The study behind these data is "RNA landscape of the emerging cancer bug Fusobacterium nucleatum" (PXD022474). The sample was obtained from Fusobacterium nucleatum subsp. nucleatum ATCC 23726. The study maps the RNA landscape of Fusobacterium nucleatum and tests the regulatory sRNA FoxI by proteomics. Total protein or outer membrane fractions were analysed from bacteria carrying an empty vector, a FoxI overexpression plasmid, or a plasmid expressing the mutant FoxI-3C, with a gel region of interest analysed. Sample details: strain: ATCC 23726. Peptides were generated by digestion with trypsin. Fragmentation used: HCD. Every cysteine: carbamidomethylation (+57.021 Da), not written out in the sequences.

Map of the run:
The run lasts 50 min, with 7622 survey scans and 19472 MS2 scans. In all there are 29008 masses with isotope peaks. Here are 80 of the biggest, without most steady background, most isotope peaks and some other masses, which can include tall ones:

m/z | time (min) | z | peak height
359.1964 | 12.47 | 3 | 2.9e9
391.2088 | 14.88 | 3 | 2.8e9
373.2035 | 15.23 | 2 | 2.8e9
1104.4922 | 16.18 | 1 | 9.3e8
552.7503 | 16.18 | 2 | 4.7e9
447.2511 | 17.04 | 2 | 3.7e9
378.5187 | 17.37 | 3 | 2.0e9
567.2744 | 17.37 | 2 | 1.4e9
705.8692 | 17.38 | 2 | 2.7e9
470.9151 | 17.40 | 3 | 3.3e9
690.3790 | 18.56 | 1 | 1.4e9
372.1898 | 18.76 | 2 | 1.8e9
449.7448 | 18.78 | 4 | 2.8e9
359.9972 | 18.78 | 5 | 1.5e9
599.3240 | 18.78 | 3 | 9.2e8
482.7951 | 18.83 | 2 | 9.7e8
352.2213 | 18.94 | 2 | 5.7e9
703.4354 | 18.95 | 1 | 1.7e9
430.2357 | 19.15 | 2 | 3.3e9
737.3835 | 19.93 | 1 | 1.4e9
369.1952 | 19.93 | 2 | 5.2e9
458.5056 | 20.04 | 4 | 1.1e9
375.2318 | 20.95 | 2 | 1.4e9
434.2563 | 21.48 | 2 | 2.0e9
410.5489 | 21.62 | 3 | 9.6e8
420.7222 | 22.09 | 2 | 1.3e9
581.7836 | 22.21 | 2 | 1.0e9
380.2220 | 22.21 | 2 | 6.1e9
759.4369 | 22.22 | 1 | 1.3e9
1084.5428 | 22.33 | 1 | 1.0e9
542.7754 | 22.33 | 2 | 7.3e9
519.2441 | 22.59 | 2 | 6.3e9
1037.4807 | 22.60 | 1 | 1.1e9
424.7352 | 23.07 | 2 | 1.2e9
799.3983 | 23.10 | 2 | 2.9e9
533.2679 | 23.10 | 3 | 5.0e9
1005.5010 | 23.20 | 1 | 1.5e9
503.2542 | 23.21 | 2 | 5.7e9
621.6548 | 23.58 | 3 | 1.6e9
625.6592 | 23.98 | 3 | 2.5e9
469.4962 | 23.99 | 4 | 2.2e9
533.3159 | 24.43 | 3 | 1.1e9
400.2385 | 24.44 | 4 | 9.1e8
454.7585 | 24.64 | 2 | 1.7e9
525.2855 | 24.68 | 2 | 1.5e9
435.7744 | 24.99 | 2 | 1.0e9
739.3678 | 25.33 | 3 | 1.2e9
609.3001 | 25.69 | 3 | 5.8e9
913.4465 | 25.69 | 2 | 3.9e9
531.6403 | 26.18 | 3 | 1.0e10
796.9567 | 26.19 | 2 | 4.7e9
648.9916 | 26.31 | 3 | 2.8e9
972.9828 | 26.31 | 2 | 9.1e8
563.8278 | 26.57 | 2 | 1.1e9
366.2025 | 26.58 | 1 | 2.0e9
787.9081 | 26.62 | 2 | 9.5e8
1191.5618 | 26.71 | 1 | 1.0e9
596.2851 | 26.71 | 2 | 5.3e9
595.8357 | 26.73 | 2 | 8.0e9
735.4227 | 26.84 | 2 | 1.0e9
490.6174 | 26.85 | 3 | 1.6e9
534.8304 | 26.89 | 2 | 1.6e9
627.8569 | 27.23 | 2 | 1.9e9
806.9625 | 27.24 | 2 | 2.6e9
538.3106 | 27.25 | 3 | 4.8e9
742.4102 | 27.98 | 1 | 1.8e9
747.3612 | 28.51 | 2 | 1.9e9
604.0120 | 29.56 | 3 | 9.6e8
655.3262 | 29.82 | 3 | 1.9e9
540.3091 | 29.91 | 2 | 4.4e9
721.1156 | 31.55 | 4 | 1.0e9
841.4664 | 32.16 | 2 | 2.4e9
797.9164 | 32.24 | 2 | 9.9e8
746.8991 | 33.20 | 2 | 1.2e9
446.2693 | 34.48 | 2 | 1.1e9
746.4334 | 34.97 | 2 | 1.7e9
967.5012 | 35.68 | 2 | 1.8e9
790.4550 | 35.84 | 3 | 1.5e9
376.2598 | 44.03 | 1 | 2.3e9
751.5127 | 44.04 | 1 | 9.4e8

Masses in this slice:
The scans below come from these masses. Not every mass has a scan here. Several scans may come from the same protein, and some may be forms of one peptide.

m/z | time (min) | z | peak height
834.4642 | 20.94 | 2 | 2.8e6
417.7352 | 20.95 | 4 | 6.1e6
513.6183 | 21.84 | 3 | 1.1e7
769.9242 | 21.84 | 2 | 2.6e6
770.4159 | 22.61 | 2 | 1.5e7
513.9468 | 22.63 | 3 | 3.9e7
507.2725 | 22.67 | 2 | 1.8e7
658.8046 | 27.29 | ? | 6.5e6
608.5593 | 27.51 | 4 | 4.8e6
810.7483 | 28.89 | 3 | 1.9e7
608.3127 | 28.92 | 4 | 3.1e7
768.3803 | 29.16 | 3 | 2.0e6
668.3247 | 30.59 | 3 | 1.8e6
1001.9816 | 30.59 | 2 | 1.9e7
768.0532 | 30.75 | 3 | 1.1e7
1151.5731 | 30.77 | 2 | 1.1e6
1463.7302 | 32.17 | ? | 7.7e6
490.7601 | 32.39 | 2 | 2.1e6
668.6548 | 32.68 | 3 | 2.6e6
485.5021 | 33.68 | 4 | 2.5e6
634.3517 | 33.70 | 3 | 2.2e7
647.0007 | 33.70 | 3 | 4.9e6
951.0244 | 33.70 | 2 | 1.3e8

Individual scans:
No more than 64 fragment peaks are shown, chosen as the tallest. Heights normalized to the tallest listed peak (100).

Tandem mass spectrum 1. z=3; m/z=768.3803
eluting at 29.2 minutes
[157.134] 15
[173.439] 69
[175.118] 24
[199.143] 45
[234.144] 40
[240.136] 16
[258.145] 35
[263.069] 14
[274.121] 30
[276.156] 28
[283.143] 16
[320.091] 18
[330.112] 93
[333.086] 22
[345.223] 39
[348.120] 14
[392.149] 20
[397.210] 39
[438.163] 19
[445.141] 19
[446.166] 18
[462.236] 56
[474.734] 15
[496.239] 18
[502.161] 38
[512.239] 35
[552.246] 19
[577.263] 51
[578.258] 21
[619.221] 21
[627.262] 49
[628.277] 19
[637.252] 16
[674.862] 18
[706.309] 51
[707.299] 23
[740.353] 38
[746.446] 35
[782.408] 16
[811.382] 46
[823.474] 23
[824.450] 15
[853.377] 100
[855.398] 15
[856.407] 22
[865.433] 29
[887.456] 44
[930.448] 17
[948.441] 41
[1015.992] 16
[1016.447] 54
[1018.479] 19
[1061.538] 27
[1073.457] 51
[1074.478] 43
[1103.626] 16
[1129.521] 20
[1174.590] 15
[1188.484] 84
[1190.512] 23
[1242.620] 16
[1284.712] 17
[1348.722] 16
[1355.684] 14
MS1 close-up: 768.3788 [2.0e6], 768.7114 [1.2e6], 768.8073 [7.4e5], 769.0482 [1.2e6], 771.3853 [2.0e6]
Explained peaks:
234.144: y2
274.121: b2
333.086: CGD internal
397.210: y3
446.166: b4
512.239: y4
627.262: y5
740.353: y6
811.382: y7
865.433: y15++
887.456: b16-H2O++
930.448: y8-H2O
948.441: y8
1061.538: y9
1129.521: b10
1174.590: y10
1242.620: b11
1355.684: b12
Call: ICGDKPLACNILHALN[+0.9840]DYSK
Assignment confidence: 50%
Not ruled out: ICGDKPLACNILHAIN[+0.9840]DYSK (50%)
Protein: Oxidoreductase, 2-nitropropane dioxygenase family protein (HMPREF0397_0307, D5RAS2)

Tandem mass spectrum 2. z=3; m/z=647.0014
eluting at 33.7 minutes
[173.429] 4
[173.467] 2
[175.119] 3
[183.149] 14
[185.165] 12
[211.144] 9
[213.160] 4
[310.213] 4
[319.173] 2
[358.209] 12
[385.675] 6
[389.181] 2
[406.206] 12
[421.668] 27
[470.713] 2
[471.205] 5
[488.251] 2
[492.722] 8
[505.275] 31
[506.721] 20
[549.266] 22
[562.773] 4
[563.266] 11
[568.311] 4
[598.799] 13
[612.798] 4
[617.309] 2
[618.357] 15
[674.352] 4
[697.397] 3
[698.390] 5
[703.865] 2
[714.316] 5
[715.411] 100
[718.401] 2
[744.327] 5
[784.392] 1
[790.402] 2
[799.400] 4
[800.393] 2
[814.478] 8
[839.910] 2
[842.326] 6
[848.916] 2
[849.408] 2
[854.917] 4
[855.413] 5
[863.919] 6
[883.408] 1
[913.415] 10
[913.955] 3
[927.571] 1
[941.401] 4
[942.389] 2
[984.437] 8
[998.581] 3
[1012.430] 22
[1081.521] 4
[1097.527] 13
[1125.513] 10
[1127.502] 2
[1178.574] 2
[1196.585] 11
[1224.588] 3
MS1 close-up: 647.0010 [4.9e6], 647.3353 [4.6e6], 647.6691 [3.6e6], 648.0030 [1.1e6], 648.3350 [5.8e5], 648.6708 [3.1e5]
Explained peaks:
175.119: y1
183.149: PI-CO internal
185.165: a2
211.144: PI internal
213.160: b2
310.213: IVP internal
319.173: y3
358.209: y7++
389.181: y4-NH3
406.206: y4
488.251: y5-NH3
505.275: y5
617.309: y12-NH3++
618.357: y6
674.352: y13++
697.397: y7-H2O
698.390: y7-NH3
715.411: y7
790.402: y15-H2O++
799.400: y15++
814.478: y8
842.326: b7
854.917: y16-H2O++
855.413: y16-NH3++
863.919: y16++
927.571: y9
941.401: b8
984.437: a9
1012.430: b9
1097.527: a10
1125.513: b10
1196.585: a11
1224.588: b11
Call: LVESYPDVAIVPIVSSGR with a calcium ion in place of two protons (+37.947 Da); the site is not settled
Assignment confidence: 90%
Not ruled out: none found
Protein: Oxidoreductase, 2-nitropropane dioxygenase family protein (HMPREF0397_0307, D5RAS2)

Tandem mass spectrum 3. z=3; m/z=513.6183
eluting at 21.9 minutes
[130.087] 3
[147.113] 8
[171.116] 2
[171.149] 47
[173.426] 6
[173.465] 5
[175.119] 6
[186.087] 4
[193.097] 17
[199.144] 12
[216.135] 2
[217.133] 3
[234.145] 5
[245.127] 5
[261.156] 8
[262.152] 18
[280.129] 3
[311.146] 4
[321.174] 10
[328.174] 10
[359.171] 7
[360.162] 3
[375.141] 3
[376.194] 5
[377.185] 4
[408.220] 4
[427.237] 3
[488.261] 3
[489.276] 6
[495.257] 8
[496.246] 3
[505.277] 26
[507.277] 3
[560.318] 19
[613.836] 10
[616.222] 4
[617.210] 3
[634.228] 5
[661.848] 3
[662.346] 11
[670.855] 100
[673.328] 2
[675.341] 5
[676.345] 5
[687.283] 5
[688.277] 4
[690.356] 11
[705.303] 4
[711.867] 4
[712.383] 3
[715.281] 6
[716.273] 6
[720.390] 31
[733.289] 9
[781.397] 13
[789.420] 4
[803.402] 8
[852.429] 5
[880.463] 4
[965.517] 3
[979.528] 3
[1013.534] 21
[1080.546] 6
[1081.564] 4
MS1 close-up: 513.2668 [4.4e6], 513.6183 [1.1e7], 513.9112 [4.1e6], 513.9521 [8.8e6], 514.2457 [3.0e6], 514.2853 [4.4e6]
Explained peaks:
171.149: a2
175.119: y1
199.144: b2
245.127: y2-NH3
262.152: y2
328.174: NGR internal
359.171: y3-NH3
376.194: y3
489.276: y4
507.277: y10++
560.318: y5
613.836: y12++
661.848: y13-H2O++
662.346: y13-NH3++
670.855: y13++
675.341: y6
711.867: y14-NH3++
720.390: y14++
803.402: y8
979.528: b10
1013.534: y10
Call: VVNGRPIGADALNSR
Assignment confidence: 99%
Not ruled out: none found
Protein: Oxidoreductase, 2-nitropropane dioxygenase family protein (HMPREF0397_0307, D5RAS2)

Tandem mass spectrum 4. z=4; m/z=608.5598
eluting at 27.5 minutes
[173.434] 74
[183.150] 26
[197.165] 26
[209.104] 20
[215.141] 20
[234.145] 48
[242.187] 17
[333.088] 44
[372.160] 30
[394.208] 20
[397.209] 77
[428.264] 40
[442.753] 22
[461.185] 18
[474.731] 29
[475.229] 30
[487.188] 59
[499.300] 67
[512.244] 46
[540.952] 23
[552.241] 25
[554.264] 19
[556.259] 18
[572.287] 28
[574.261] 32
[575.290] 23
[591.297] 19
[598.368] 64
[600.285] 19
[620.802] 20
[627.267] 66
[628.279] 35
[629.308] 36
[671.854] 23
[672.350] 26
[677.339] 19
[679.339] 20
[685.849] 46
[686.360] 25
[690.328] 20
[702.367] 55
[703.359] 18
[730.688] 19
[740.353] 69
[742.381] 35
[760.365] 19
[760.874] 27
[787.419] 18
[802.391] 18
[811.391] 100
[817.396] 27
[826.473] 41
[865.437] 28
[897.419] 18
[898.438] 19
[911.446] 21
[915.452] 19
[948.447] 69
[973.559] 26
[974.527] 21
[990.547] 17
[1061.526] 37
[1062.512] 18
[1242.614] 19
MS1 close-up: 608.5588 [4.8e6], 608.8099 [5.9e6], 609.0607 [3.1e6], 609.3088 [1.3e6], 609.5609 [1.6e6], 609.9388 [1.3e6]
Explained peaks:
209.104: HA internal
234.145: y2
242.187: b2
333.088: CGD internal
397.209: y3
461.185: CGDK internal
474.731: y8++
475.229: y8++ isotope
512.244: y4
540.952: b14+++
556.259: b5-H2O
572.287: b10++
574.261: b5
620.802: b11-NH3++
627.267: y5
629.308: b11++
677.339: y18+++
685.849: b12++
702.367: b6
730.688: y19+++
740.353: y6
742.381: b13++
760.365: y13++
811.391: y7
865.437: y15++
948.447: y8
1061.526: y9
Call: KICGDKPLACNILHALN[+0.9840]DYSK
Assignment confidence: 50%
Not ruled out: KICGDKPLACNILHAIN[+0.9840]DYSK (50%)
Protein: Oxidoreductase, 2-nitropropane dioxygenase family protein (HMPREF0397_0307, D5RAS2)

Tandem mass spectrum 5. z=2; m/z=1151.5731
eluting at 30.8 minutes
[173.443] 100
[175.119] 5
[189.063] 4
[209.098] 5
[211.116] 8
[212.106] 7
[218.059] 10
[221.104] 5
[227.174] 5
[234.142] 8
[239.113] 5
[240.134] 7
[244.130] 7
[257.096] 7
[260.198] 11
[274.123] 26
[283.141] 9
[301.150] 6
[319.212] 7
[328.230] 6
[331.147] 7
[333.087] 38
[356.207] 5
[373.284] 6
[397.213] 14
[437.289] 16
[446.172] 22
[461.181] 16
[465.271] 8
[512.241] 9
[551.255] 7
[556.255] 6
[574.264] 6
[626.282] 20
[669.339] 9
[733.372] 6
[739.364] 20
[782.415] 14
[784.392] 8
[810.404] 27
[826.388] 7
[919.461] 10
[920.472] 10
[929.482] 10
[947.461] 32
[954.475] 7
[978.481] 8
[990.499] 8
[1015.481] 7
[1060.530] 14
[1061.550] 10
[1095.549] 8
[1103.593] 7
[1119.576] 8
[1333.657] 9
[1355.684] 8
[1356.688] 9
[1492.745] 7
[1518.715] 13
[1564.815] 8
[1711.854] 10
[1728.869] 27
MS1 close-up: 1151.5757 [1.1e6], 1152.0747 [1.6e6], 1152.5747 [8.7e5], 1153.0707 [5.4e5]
Explained peaks:
218.059: CG internal
234.142: y2
244.130: DK internal
274.123: b2
301.150: GDK internal
331.147: b3
333.087: CGD internal
397.213: y3
446.172: b4
461.181: CGDK internal
512.241: y4
556.255: b5-H2O
574.264: b5
626.282: y5
669.339: b12-H2O++
739.364: y6
784.392: b7
810.404: y7
920.472: y16-NH3++
947.461: y8
1015.481: b9
1060.530: y9
1355.684: b12
1356.688: b12 isotope
1492.745: b13
1518.715: y13
1711.854: y15-NH3
1728.869: y15
Call: ICGDKPLACNILHALNDYSK
Assignment confidence: 50%
Not ruled out: ICGDKPLACNILHAINDYSK (50%)
Protein: Oxidoreductase, 2-nitropropane dioxygenase family protein (HMPREF0397_0307, D5RAS2)

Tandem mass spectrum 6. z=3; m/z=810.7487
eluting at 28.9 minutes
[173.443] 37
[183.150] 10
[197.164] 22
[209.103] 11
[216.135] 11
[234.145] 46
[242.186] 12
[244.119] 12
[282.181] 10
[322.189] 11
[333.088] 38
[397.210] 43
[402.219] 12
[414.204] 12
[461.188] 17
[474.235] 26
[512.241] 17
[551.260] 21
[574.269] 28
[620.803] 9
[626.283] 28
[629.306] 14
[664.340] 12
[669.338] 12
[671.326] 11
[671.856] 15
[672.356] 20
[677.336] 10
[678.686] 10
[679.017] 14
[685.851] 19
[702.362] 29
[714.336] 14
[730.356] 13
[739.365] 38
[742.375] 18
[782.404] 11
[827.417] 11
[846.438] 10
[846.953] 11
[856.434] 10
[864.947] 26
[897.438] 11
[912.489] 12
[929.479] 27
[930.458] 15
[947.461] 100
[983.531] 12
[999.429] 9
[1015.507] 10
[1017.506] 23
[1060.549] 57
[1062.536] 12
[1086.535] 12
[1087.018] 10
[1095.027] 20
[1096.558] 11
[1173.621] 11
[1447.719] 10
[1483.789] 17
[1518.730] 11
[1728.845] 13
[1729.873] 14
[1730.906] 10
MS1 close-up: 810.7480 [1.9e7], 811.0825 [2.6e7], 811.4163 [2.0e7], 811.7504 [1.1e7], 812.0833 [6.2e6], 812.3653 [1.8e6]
Explained peaks:
209.103: HA internal
216.135: y2-H2O
234.145: y2
242.186: b2
282.181: PLA internal
322.189: LHA internal
333.088: CGD internal
397.210: y3
402.219: b3
474.235: y8++
512.241: y4
574.269: b5
620.803: b11-NH3++
626.283: y5
629.306: b11++
669.338: PLACNI internal
677.336: b12-NH3++
685.851: b12++
702.362: b6
730.356: y19+++
739.365: y6
846.438: b15++
856.434: y15-NH3++
864.947: y15++
912.489: b8
947.461: y8
983.531: b9
1017.506: b18++
1060.549: y9
1086.535: y19-NH3++
1095.027: y19++
1173.621: y10
1447.719: y12
1483.789: b13
1518.730: y13
1728.845: y15
Call: KICGDKPLACNILHALNDYSK
Assignment confidence: 50%
Not ruled out: KICGDKPLACNILHAINDYSK (50%)
Protein: Oxidoreductase, 2-nitropropane dioxygenase family protein (HMPREF0397_0307, D5RAS2)

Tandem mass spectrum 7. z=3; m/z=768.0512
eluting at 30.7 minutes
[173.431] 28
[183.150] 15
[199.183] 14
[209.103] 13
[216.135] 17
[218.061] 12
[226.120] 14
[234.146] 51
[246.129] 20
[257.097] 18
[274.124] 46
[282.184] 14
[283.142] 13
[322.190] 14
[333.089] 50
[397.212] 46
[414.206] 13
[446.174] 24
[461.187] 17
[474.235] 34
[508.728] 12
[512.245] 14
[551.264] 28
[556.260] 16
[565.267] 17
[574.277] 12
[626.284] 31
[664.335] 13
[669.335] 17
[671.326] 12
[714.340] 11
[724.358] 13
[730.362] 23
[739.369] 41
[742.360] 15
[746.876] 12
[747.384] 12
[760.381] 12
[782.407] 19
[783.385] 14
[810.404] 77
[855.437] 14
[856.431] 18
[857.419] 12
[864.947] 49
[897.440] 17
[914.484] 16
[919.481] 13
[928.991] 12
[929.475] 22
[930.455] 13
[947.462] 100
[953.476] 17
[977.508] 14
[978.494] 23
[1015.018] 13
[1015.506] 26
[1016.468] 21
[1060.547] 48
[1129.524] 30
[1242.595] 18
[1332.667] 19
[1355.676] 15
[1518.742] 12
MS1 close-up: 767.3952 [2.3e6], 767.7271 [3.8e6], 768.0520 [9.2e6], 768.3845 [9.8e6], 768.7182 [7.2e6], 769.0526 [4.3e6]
Explained peaks:
209.103: HA internal
216.135: y2-H2O
218.061: CG internal
234.146: y2
246.129: a2
274.124: b2
282.184: PLA internal
322.190: LHA internal
333.089: CGD internal
397.212: y3
446.174: b4
461.187: CGDK internal
474.235: y8++
512.245: y4
556.260: b5-H2O
565.267: b10++
574.277: b5
626.284: y5
669.335: b12-H2O++
671.326: b6
724.358: y12++
730.362: y19+++
739.369: y6
746.876: b13++
747.384: b13++ isotope
782.407: b14++
810.404: y7
855.437: b8
856.431: y15-NH3++
864.947: y15++
928.991: y16++
947.462: y8
953.476: b17++
977.508: y17-H2O++
1015.018: y18++
1060.547: y9
1129.524: b10
1242.595: b11
1355.676: b12
1518.742: y13
Call: ICGDKPLACNILHALNDYSK
Assignment confidence: 50%
Not ruled out: ICGDKPLACNILHAINDYSK (50%)
Protein: Oxidoreductase, 2-nitropropane dioxygenase family protein (HMPREF0397_0307, D5RAS2)

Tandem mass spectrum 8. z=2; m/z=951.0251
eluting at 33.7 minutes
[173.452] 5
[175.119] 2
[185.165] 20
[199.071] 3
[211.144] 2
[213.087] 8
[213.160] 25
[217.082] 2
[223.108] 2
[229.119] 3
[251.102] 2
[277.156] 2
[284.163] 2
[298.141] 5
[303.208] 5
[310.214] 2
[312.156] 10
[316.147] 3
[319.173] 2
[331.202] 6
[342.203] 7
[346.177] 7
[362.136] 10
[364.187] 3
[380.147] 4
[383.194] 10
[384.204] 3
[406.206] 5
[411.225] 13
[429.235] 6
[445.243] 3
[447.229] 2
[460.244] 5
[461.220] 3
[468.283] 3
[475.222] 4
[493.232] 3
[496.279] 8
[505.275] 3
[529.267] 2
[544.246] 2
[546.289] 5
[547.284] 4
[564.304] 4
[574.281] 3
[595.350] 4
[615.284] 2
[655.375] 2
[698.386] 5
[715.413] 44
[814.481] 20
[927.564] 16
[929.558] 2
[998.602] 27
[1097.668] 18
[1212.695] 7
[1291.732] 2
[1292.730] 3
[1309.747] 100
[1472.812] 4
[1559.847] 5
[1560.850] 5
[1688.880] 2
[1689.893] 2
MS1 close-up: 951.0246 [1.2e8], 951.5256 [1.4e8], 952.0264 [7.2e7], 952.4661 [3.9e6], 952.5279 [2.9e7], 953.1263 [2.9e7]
Against scan 2, the neutral mass is about 37.95 Da lighter. The peaks in common include that scan's b2, y1, y3, y4, y5, y7, y8 and y9. Shifted by that mass, divided by the ion's charge: scan 2's y13++ to 655.375.
Explained peaks:
175.119: y1
185.165: a2
199.071: ES-H2O internal
211.144: PI internal
213.087: PD internal
213.160: b2
217.082: ES internal
223.108: SY-CO internal
229.119: VE internal
251.102: SY internal
310.214: IVP internal
312.156: PDV internal
319.173: y3
342.203: b3
362.136: ESY-H2O internal
380.147: ESY internal
383.194: PDVA internal
406.206: y4
411.225: b4-H2O
429.235: b4
475.222: YPDV internal
496.279: PDVAI internal
505.275: y5
574.281: b5-H2O
595.350: PDVAIV internal
655.375: y13++
698.386: y7-NH3
715.413: y7
814.481: y8
927.564: y9
998.602: y10
1097.668: y11
1212.695: y12
1291.732: y13-H2O
1292.730: y13-NH3
1309.747: y13
1472.812: y14
1559.847: y15
1560.850: y15 isotope
1688.880: y16
1689.893: y16 isotope
Call: LVESYPDVAIVPIVSSGR
Assignment confidence: 99%
Not ruled out: none found
Protein: Oxidoreductase, 2-nitropropane dioxygenase family protein (HMPREF0397_0307, D5RAS2)

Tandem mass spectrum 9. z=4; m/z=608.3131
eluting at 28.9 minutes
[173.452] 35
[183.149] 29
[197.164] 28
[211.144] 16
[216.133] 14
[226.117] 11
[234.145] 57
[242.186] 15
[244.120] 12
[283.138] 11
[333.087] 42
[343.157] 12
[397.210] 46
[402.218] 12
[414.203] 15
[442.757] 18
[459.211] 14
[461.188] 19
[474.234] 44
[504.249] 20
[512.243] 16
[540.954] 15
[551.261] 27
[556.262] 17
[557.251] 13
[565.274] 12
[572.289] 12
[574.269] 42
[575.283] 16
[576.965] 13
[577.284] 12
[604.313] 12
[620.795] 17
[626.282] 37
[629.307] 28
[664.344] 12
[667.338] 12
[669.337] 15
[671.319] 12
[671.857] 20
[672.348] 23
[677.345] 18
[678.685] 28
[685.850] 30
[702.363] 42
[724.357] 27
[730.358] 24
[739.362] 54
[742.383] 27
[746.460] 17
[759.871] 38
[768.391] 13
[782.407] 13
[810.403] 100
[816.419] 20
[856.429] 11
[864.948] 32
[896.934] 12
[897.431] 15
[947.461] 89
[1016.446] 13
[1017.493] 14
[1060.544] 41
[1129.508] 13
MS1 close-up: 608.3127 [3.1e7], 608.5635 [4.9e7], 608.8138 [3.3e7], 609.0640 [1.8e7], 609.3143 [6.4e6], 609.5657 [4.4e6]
Explained peaks:
183.149: PL-CO internal
211.144: PL internal
216.133: y2-H2O
234.145: y2
242.186: b2
333.087: CGD internal
397.210: y3
402.218: b3
414.203: ALND internal
474.234: y8++
512.243: y4
540.954: b14+++
556.262: b5-H2O
572.289: b10++
574.269: b5
576.965: y15+++
620.795: b11-NH3++
626.282: y5
629.307: b11++
669.337: PLACNI internal
677.345: b12-NH3++
678.685: b18+++
685.850: b12++
702.363: b6
724.357: y12++
730.358: y19+++
739.362: y6
759.871: y13++
810.403: y7
816.419: y14++
856.429: y15-NH3++
864.948: y15++
947.461: y8
1060.544: y9
Call: KICGDKPLACNILHALNDYSK
Assignment confidence: 50%
Not ruled out: KICGDKPLACNILHAINDYSK (50%)
Protein: Oxidoreductase, 2-nitropropane dioxygenase family protein (HMPREF0397_0307, D5RAS2)

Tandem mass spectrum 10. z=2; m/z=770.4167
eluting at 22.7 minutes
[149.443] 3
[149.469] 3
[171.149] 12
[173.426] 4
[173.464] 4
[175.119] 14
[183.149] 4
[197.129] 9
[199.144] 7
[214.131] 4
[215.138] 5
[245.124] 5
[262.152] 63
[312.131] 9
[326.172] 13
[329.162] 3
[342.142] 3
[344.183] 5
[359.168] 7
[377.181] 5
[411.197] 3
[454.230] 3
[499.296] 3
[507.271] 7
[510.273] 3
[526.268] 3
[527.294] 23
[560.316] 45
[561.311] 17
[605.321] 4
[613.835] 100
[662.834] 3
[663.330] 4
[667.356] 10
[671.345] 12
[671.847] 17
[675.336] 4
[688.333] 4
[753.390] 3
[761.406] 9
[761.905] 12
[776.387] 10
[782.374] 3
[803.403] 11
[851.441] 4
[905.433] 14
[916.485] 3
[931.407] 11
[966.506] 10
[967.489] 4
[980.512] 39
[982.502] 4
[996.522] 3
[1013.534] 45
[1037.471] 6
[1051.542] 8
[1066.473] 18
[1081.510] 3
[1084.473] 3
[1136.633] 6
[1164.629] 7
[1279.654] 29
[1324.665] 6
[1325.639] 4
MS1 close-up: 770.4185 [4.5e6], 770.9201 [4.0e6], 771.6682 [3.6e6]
Relative to scan 3, the neutral mass is about 0.99 Da heavier. Shared peaks include scan 3's y1, y2, y5, y6, y8, y10, y10++ and y12++. Shifted by that mass, divided by the ion's charge: scan 3's b10 to 980.512, y13++ to 671.345.
Explained peaks:
171.149: a2
175.119: y1
199.144: b2
214.131: GR internal
245.124: y2-NH3
262.152: y2
359.168: y3-NH3
454.230: PIGAD internal
499.296: a5
507.271: y10++
510.273: b5-NH3
527.294: b5
560.316: y5
605.321: y12-NH3++
613.835: y12++
662.834: y13-NH3++
663.330: y13-NH3++ isotope
671.345: y13++
671.847: y13++ isotope
675.336: y6
761.406: precursor-H2O++
761.905: precursor-NH3++
803.403: y8
916.485: y9
980.512: b10
996.522: y10-NH3
1013.534: y10
1051.542: b11
1164.629: b12
1324.665: y13-NH3
Call: VVN[+0.9840]GRPIGADALNSR
Assignment confidence: 99%
Not ruled out: none found
Protein: Oxidoreductase, 2-nitropropane dioxygenase family protein (HMPREF0397_0307, D5RAS2)

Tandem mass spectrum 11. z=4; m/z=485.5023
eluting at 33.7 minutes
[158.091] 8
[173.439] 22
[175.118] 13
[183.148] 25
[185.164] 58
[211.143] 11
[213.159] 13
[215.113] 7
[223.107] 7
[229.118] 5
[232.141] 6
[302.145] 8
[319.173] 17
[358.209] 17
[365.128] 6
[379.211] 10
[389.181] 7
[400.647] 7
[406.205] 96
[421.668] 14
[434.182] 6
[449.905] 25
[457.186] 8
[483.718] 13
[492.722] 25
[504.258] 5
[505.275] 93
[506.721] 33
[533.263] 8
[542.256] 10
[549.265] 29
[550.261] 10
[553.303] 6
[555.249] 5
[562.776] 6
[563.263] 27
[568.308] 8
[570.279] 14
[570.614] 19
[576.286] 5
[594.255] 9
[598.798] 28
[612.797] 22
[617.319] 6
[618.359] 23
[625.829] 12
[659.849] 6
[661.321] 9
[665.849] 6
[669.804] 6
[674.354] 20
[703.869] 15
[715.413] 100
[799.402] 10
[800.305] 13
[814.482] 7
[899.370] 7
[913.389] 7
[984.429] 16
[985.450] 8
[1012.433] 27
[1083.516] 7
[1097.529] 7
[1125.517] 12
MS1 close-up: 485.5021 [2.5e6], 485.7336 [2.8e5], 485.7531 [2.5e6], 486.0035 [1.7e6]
The same neutral mass as scan 2, at another charge and at about the same time. The peaks in common include that scan's y4, y5, y6, y7, y7++, y8, y13++ and y15++.
Explained peaks:
158.091: y1-NH3
175.118: y1
183.148: PI-CO internal
185.164: a2
211.143: PI internal
213.159: b2
215.113: y2-NH3
229.118: VE internal
232.141: y2
302.145: y3-NH3
319.173: y3
358.209: y7++
389.181: y4-NH3
406.205: y4
505.275: y5
617.319: y12-NH3++
618.359: y6
625.829: y12++
674.354: y13++
715.413: y7
799.402: y15++
814.482: y8
1012.433: b9
1097.529: a10
1125.517: b10
Call: LVESYPDVAIVPIVSSGR with a calcium ion in place of two protons (+37.947 Da); the site is not settled
Assignment confidence: 90%
Not ruled out: none found
Protein: Oxidoreductase, 2-nitropropane dioxygenase family protein (HMPREF0397_0307, D5RAS2)

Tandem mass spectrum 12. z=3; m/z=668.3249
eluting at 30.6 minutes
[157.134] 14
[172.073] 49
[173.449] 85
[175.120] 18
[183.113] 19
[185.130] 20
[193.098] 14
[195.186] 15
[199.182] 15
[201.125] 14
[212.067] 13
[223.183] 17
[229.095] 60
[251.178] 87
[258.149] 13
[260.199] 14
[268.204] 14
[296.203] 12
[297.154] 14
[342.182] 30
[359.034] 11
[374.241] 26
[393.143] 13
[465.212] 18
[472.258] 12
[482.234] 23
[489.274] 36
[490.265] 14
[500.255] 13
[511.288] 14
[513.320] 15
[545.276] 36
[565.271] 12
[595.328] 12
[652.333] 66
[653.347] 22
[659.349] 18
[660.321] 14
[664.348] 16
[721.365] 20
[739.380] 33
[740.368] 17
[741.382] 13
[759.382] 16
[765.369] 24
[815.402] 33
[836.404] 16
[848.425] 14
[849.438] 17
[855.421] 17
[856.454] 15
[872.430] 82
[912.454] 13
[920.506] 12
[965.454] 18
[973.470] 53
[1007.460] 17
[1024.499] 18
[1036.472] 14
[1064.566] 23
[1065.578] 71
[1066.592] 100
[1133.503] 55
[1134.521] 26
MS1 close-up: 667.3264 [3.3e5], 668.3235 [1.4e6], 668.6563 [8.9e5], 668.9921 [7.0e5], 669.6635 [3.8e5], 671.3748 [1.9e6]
Explained peaks:
172.073: b2
212.067: b3-NH3
229.095: b3
258.149: ISG internal
260.199: y2
342.182: b4
374.241: y3
393.143: YDN internal
472.258: a6
482.234: b6-H2O
489.274: y4
500.255: b6
595.328: b7-H2O
652.333: y5
739.380: b9-H2O
740.368: b9-NH3
815.402: y6
872.430: y7
973.470: y8
1133.503: y9
Call: NGGLGTISGICTGYYDNLK
Assignment confidence: 99%
Not ruled out: none found
Protein: Oxidoreductase, 2-nitropropane dioxygenase family protein (HMPREF0397_0307, D5RAS2)

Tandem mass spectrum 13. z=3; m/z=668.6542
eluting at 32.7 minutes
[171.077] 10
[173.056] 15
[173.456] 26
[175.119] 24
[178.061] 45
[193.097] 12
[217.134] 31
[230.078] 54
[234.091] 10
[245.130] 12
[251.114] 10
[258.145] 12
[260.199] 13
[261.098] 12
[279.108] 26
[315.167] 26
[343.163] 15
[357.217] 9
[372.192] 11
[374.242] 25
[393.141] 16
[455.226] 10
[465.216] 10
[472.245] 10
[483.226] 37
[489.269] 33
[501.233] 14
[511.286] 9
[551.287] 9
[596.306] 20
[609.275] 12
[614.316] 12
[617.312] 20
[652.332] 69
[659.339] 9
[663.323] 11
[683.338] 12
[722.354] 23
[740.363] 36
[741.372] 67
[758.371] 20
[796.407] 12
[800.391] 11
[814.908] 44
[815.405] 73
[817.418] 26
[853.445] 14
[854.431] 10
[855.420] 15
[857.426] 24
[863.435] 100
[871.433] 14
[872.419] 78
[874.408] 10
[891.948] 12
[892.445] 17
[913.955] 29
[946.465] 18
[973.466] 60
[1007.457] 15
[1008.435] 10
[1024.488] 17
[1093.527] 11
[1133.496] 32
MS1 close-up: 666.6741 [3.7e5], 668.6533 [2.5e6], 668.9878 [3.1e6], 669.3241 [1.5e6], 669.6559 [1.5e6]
Against scan 12, the neutral mass is about 0.99 Da heavier. Shared peaks include that scan's y2, y3, y4, y5, y7, y8 and y9. Moved by the same mass: scan 12's b2 to 173.056, b3 to 230.078, b4 to 343.163, b6 to 501.233.
Explained peaks:
173.056: b2
230.078: b3
258.145: ISG internal
260.199: y2
315.167: a4
343.163: b4
357.217: y3-NH3
374.242: y3
393.141: YDN internal
472.245: y4-NH3
483.226: b6-H2O
489.269: y4
501.233: b6
596.306: b7-H2O
614.316: b7
652.332: y5
683.338: b8-H2O
740.363: b9-H2O
758.371: b9
853.445: b10-H2O
854.431: b10-NH3
872.419: y7
973.466: y8
1133.496: y9
Call: N[+0.9840]GGLGTISGICTGYYDNLK
Assignment confidence: 99%
Not ruled out: none found
Protein: Oxidoreductase, 2-nitropropane dioxygenase family protein (HMPREF0397_0307, D5RAS2)

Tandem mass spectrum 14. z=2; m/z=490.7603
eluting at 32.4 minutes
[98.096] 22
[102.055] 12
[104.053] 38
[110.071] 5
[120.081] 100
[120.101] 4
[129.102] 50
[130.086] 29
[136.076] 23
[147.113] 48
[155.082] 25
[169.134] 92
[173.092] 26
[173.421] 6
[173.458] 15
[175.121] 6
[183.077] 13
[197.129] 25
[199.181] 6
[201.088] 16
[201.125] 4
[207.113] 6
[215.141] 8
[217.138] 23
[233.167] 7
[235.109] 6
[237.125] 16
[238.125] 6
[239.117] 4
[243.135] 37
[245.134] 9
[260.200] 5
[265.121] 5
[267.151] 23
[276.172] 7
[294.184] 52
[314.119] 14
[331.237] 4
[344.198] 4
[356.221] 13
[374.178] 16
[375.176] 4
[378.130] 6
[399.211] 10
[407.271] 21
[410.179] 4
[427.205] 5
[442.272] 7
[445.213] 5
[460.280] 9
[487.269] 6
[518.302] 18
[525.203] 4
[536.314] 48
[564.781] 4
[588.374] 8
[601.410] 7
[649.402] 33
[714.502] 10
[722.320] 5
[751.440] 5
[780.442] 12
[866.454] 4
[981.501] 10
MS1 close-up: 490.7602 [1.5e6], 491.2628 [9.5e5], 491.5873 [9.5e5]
Explained peaks:
102.055: a1
104.053: immonium M
120.081: immonium F
129.102: y1-H2O
130.086: y1-NH3
147.113: y1
173.092: a2
183.077: b2-H2O
201.088: b2
215.141: IE-CO internal
217.138: MI-CO internal
243.135: IE internal
245.134: MI internal
276.172: y2-H2O
294.184: y2
314.119: b3-H2O
356.221: IEL internal
374.178: MIE internal
407.271: y3
427.205: b4-H2O
445.213: b4
518.302: y4-H2O
536.314: y4
649.402: y5
780.442: y6
Call: EAMIELFK
Assignment confidence: 35%
Not ruled out: EAMLELFK (30%); EAMIEIFK (30%)
Protein: Oxidoreductase, 2-nitropropane dioxygenase family protein (HMPREF0397_0307, D5RAS2)

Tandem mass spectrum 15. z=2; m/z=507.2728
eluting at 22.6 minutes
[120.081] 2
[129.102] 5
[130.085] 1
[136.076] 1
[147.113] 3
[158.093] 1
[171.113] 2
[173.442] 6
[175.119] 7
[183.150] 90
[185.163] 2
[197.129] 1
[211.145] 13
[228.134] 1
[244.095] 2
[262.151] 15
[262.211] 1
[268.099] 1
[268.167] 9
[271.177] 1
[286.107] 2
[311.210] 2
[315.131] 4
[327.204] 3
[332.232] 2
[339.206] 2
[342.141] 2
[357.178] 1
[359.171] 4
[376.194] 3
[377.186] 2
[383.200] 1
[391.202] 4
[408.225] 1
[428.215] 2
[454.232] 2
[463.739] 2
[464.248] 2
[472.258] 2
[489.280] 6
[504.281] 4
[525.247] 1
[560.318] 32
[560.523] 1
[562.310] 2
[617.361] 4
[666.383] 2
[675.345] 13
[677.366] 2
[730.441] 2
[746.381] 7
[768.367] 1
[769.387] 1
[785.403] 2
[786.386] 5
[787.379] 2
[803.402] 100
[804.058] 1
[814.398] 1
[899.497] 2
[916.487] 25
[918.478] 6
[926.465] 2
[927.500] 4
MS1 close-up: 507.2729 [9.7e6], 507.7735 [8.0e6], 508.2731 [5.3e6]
Compared with scan 3, this peptide measures about 525.30 Da lighter. Shared peaks include scan 3's y1, y2, y3, y4, y5, y6 and y8. Shifted by that mass: scan 3's b10 to 454.232 (b5 here).
Explained peaks:
158.093: y1-NH3
171.113: IG internal
175.119: y1
183.150: a2
211.145: b2
228.134: LN internal
244.095: GAD internal
262.151: y2
268.167: b3
311.210: a4
315.131: GADA internal
339.206: b4
357.178: IGAD internal
359.171: y3-NH3
376.194: y3
454.232: b5
472.258: y4-NH3
489.280: y4
560.318: y5
675.345: y6
746.381: y7
803.402: y8
916.487: y9
Call: PIGADALNSR
Assignment confidence: 99%
Not ruled out: none found
Protein: Oxidoreductase, 2-nitropropane dioxygenase family protein (HMPREF0397_0307, D5RAS2)

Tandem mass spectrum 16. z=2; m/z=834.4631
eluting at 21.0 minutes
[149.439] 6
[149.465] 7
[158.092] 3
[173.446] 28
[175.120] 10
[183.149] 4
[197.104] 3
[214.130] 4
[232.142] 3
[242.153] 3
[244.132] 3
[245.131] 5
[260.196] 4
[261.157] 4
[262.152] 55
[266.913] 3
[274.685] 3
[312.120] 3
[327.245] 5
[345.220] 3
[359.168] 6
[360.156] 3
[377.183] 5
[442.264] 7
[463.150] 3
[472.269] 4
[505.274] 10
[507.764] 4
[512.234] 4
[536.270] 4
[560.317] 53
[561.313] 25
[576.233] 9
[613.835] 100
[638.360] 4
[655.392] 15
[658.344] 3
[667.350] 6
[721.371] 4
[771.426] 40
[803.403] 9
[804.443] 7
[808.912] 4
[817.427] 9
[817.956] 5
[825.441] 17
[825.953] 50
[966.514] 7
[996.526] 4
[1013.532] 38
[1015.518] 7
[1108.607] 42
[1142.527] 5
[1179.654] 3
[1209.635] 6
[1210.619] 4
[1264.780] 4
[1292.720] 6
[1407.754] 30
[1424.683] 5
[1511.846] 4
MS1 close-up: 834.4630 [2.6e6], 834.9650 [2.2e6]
Relative to scan 10, this peptide measures about 128.09 Da heavier. The peaks in common include that scan's y1, y2, y5, y8, y10 and y12++. Moved by the same mass: that scan's b2 to 327.245 (b3 here), b5 to 655.392 (b6 here), b10 to 1108.607 (b11 here), b11 to 1179.654 (b12 here), b12 to 1292.720 (b13 here).
Explained peaks:
158.092: y1-NH3
175.120: y1
214.130: GR internal
242.153: IGA internal
262.152: y2
327.245: b3
359.168: y3-NH3
442.264: b4
560.317: y5
613.835: y12++
638.360: b6-NH3
655.392: b6
803.403: y8
825.953: precursor-NH3++
996.526: y10-NH3
1013.532: y10
1108.607: b11
1179.654: b12
1209.635: y12-NH3
1292.720: b13
Call: KVVN[+0.9840]GRPIGADALNSR
Assignment confidence: 99%
Not ruled out: none found
Protein: Oxidoreductase, 2-nitropropane dioxygenase family protein (HMPREF0397_0307, D5RAS2)

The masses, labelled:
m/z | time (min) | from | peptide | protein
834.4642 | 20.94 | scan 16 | KVVN[+0.9840]GRPIGADALNSR | Oxidoreductase, 2-nitropropane dioxygenase family protein (D5RAS2)
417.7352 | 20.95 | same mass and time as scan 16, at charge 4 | KVVN[+0.9840]GRPIGADALNSR | Oxidoreductase, 2-nitropropane dioxygenase family protein (D5RAS2)
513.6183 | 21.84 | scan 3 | VVNGRPIGADALNSR | Oxidoreductase, 2-nitropropane dioxygenase family protein (D5RAS2)
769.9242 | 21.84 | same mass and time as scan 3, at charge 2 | VVNGRPIGADALNSR | Oxidoreductase, 2-nitropropane dioxygenase family protein (D5RAS2)
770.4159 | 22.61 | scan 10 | VVN[+0.9840]GRPIGADALNSR | Oxidoreductase, 2-nitropropane dioxygenase family protein (D5RAS2)
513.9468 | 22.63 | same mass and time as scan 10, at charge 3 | VVN[+0.9840]GRPIGADALNSR | Oxidoreductase, 2-nitropropane dioxygenase family protein (D5RAS2)
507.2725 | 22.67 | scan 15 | PIGADALNSR | Oxidoreductase, 2-nitropropane dioxygenase family protein (D5RAS2)
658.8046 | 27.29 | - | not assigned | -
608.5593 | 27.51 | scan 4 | KICGDKPLACNILHALN[+0.9840]DYSK (I or L uncertain) | Oxidoreductase, 2-nitropropane dioxygenase family protein (D5RAS2)
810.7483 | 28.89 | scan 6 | KICGDKPLACNILHALNDYSK (I or L uncertain) | Oxidoreductase, 2-nitropropane dioxygenase family protein (D5RAS2)
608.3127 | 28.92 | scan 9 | KICGDKPLACNILHALNDYSK (I or L uncertain) | Oxidoreductase, 2-nitropropane dioxygenase family protein (D5RAS2)
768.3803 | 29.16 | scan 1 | ICGDKPLACNILHALN[+0.9840]DYSK (I or L uncertain) | Oxidoreductase, 2-nitropropane dioxygenase family protein (D5RAS2)
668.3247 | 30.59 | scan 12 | NGGLGTISGICTGYYDNLK | Oxidoreductase, 2-nitropropane dioxygenase family protein (D5RAS2)
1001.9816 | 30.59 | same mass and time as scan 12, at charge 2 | NGGLGTISGICTGYYDNLK | Oxidoreductase, 2-nitropropane dioxygenase family protein (D5RAS2)
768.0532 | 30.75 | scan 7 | ICGDKPLACNILHALNDYSK (I or L uncertain) | Oxidoreductase, 2-nitropropane dioxygenase family protein (D5RAS2)
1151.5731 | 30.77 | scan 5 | ICGDKPLACNILHALNDYSK (I or L uncertain) | Oxidoreductase, 2-nitropropane dioxygenase family protein (D5RAS2)
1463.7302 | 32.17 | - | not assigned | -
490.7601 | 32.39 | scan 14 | EAMIELFK (I or L uncertain) | Oxidoreductase, 2-nitropropane dioxygenase family protein (D5RAS2)
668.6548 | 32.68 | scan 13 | N[+0.9840]GGLGTISGICTGYYDNLK | Oxidoreductase, 2-nitropropane dioxygenase family protein (D5RAS2)
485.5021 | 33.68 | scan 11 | LVESYPDVAIVPIVSSGR plus a calcium ion in place of two protons (+37.947 Da), site not determined | Oxidoreductase, 2-nitropropane dioxygenase family protein (D5RAS2)
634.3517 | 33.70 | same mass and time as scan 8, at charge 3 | LVESYPDVAIVPIVSSGR | Oxidoreductase, 2-nitropropane dioxygenase family protein (D5RAS2)
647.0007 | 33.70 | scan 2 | LVESYPDVAIVPIVSSGR plus a calcium ion in place of two protons (+37.947 Da), site not determined | Oxidoreductase, 2-nitropropane dioxygenase family protein (D5RAS2)
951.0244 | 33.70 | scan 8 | LVESYPDVAIVPIVSSGR | Oxidoreductase, 2-nitropropane dioxygenase family protein (D5RAS2)

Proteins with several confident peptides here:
- Scans 1, 2, 3, 4, 5, 6, 7, 8, 9, 10, 11, 12, 13, 14, 15 and 16: 8 peptides of Oxidoreductase, 2-nitropropane dioxygenase family protein (HMPREF0397_0307, D5RAS2). These scans cover residues 39-57, 61-84, 88-108 and 134-151 of its 382 residues.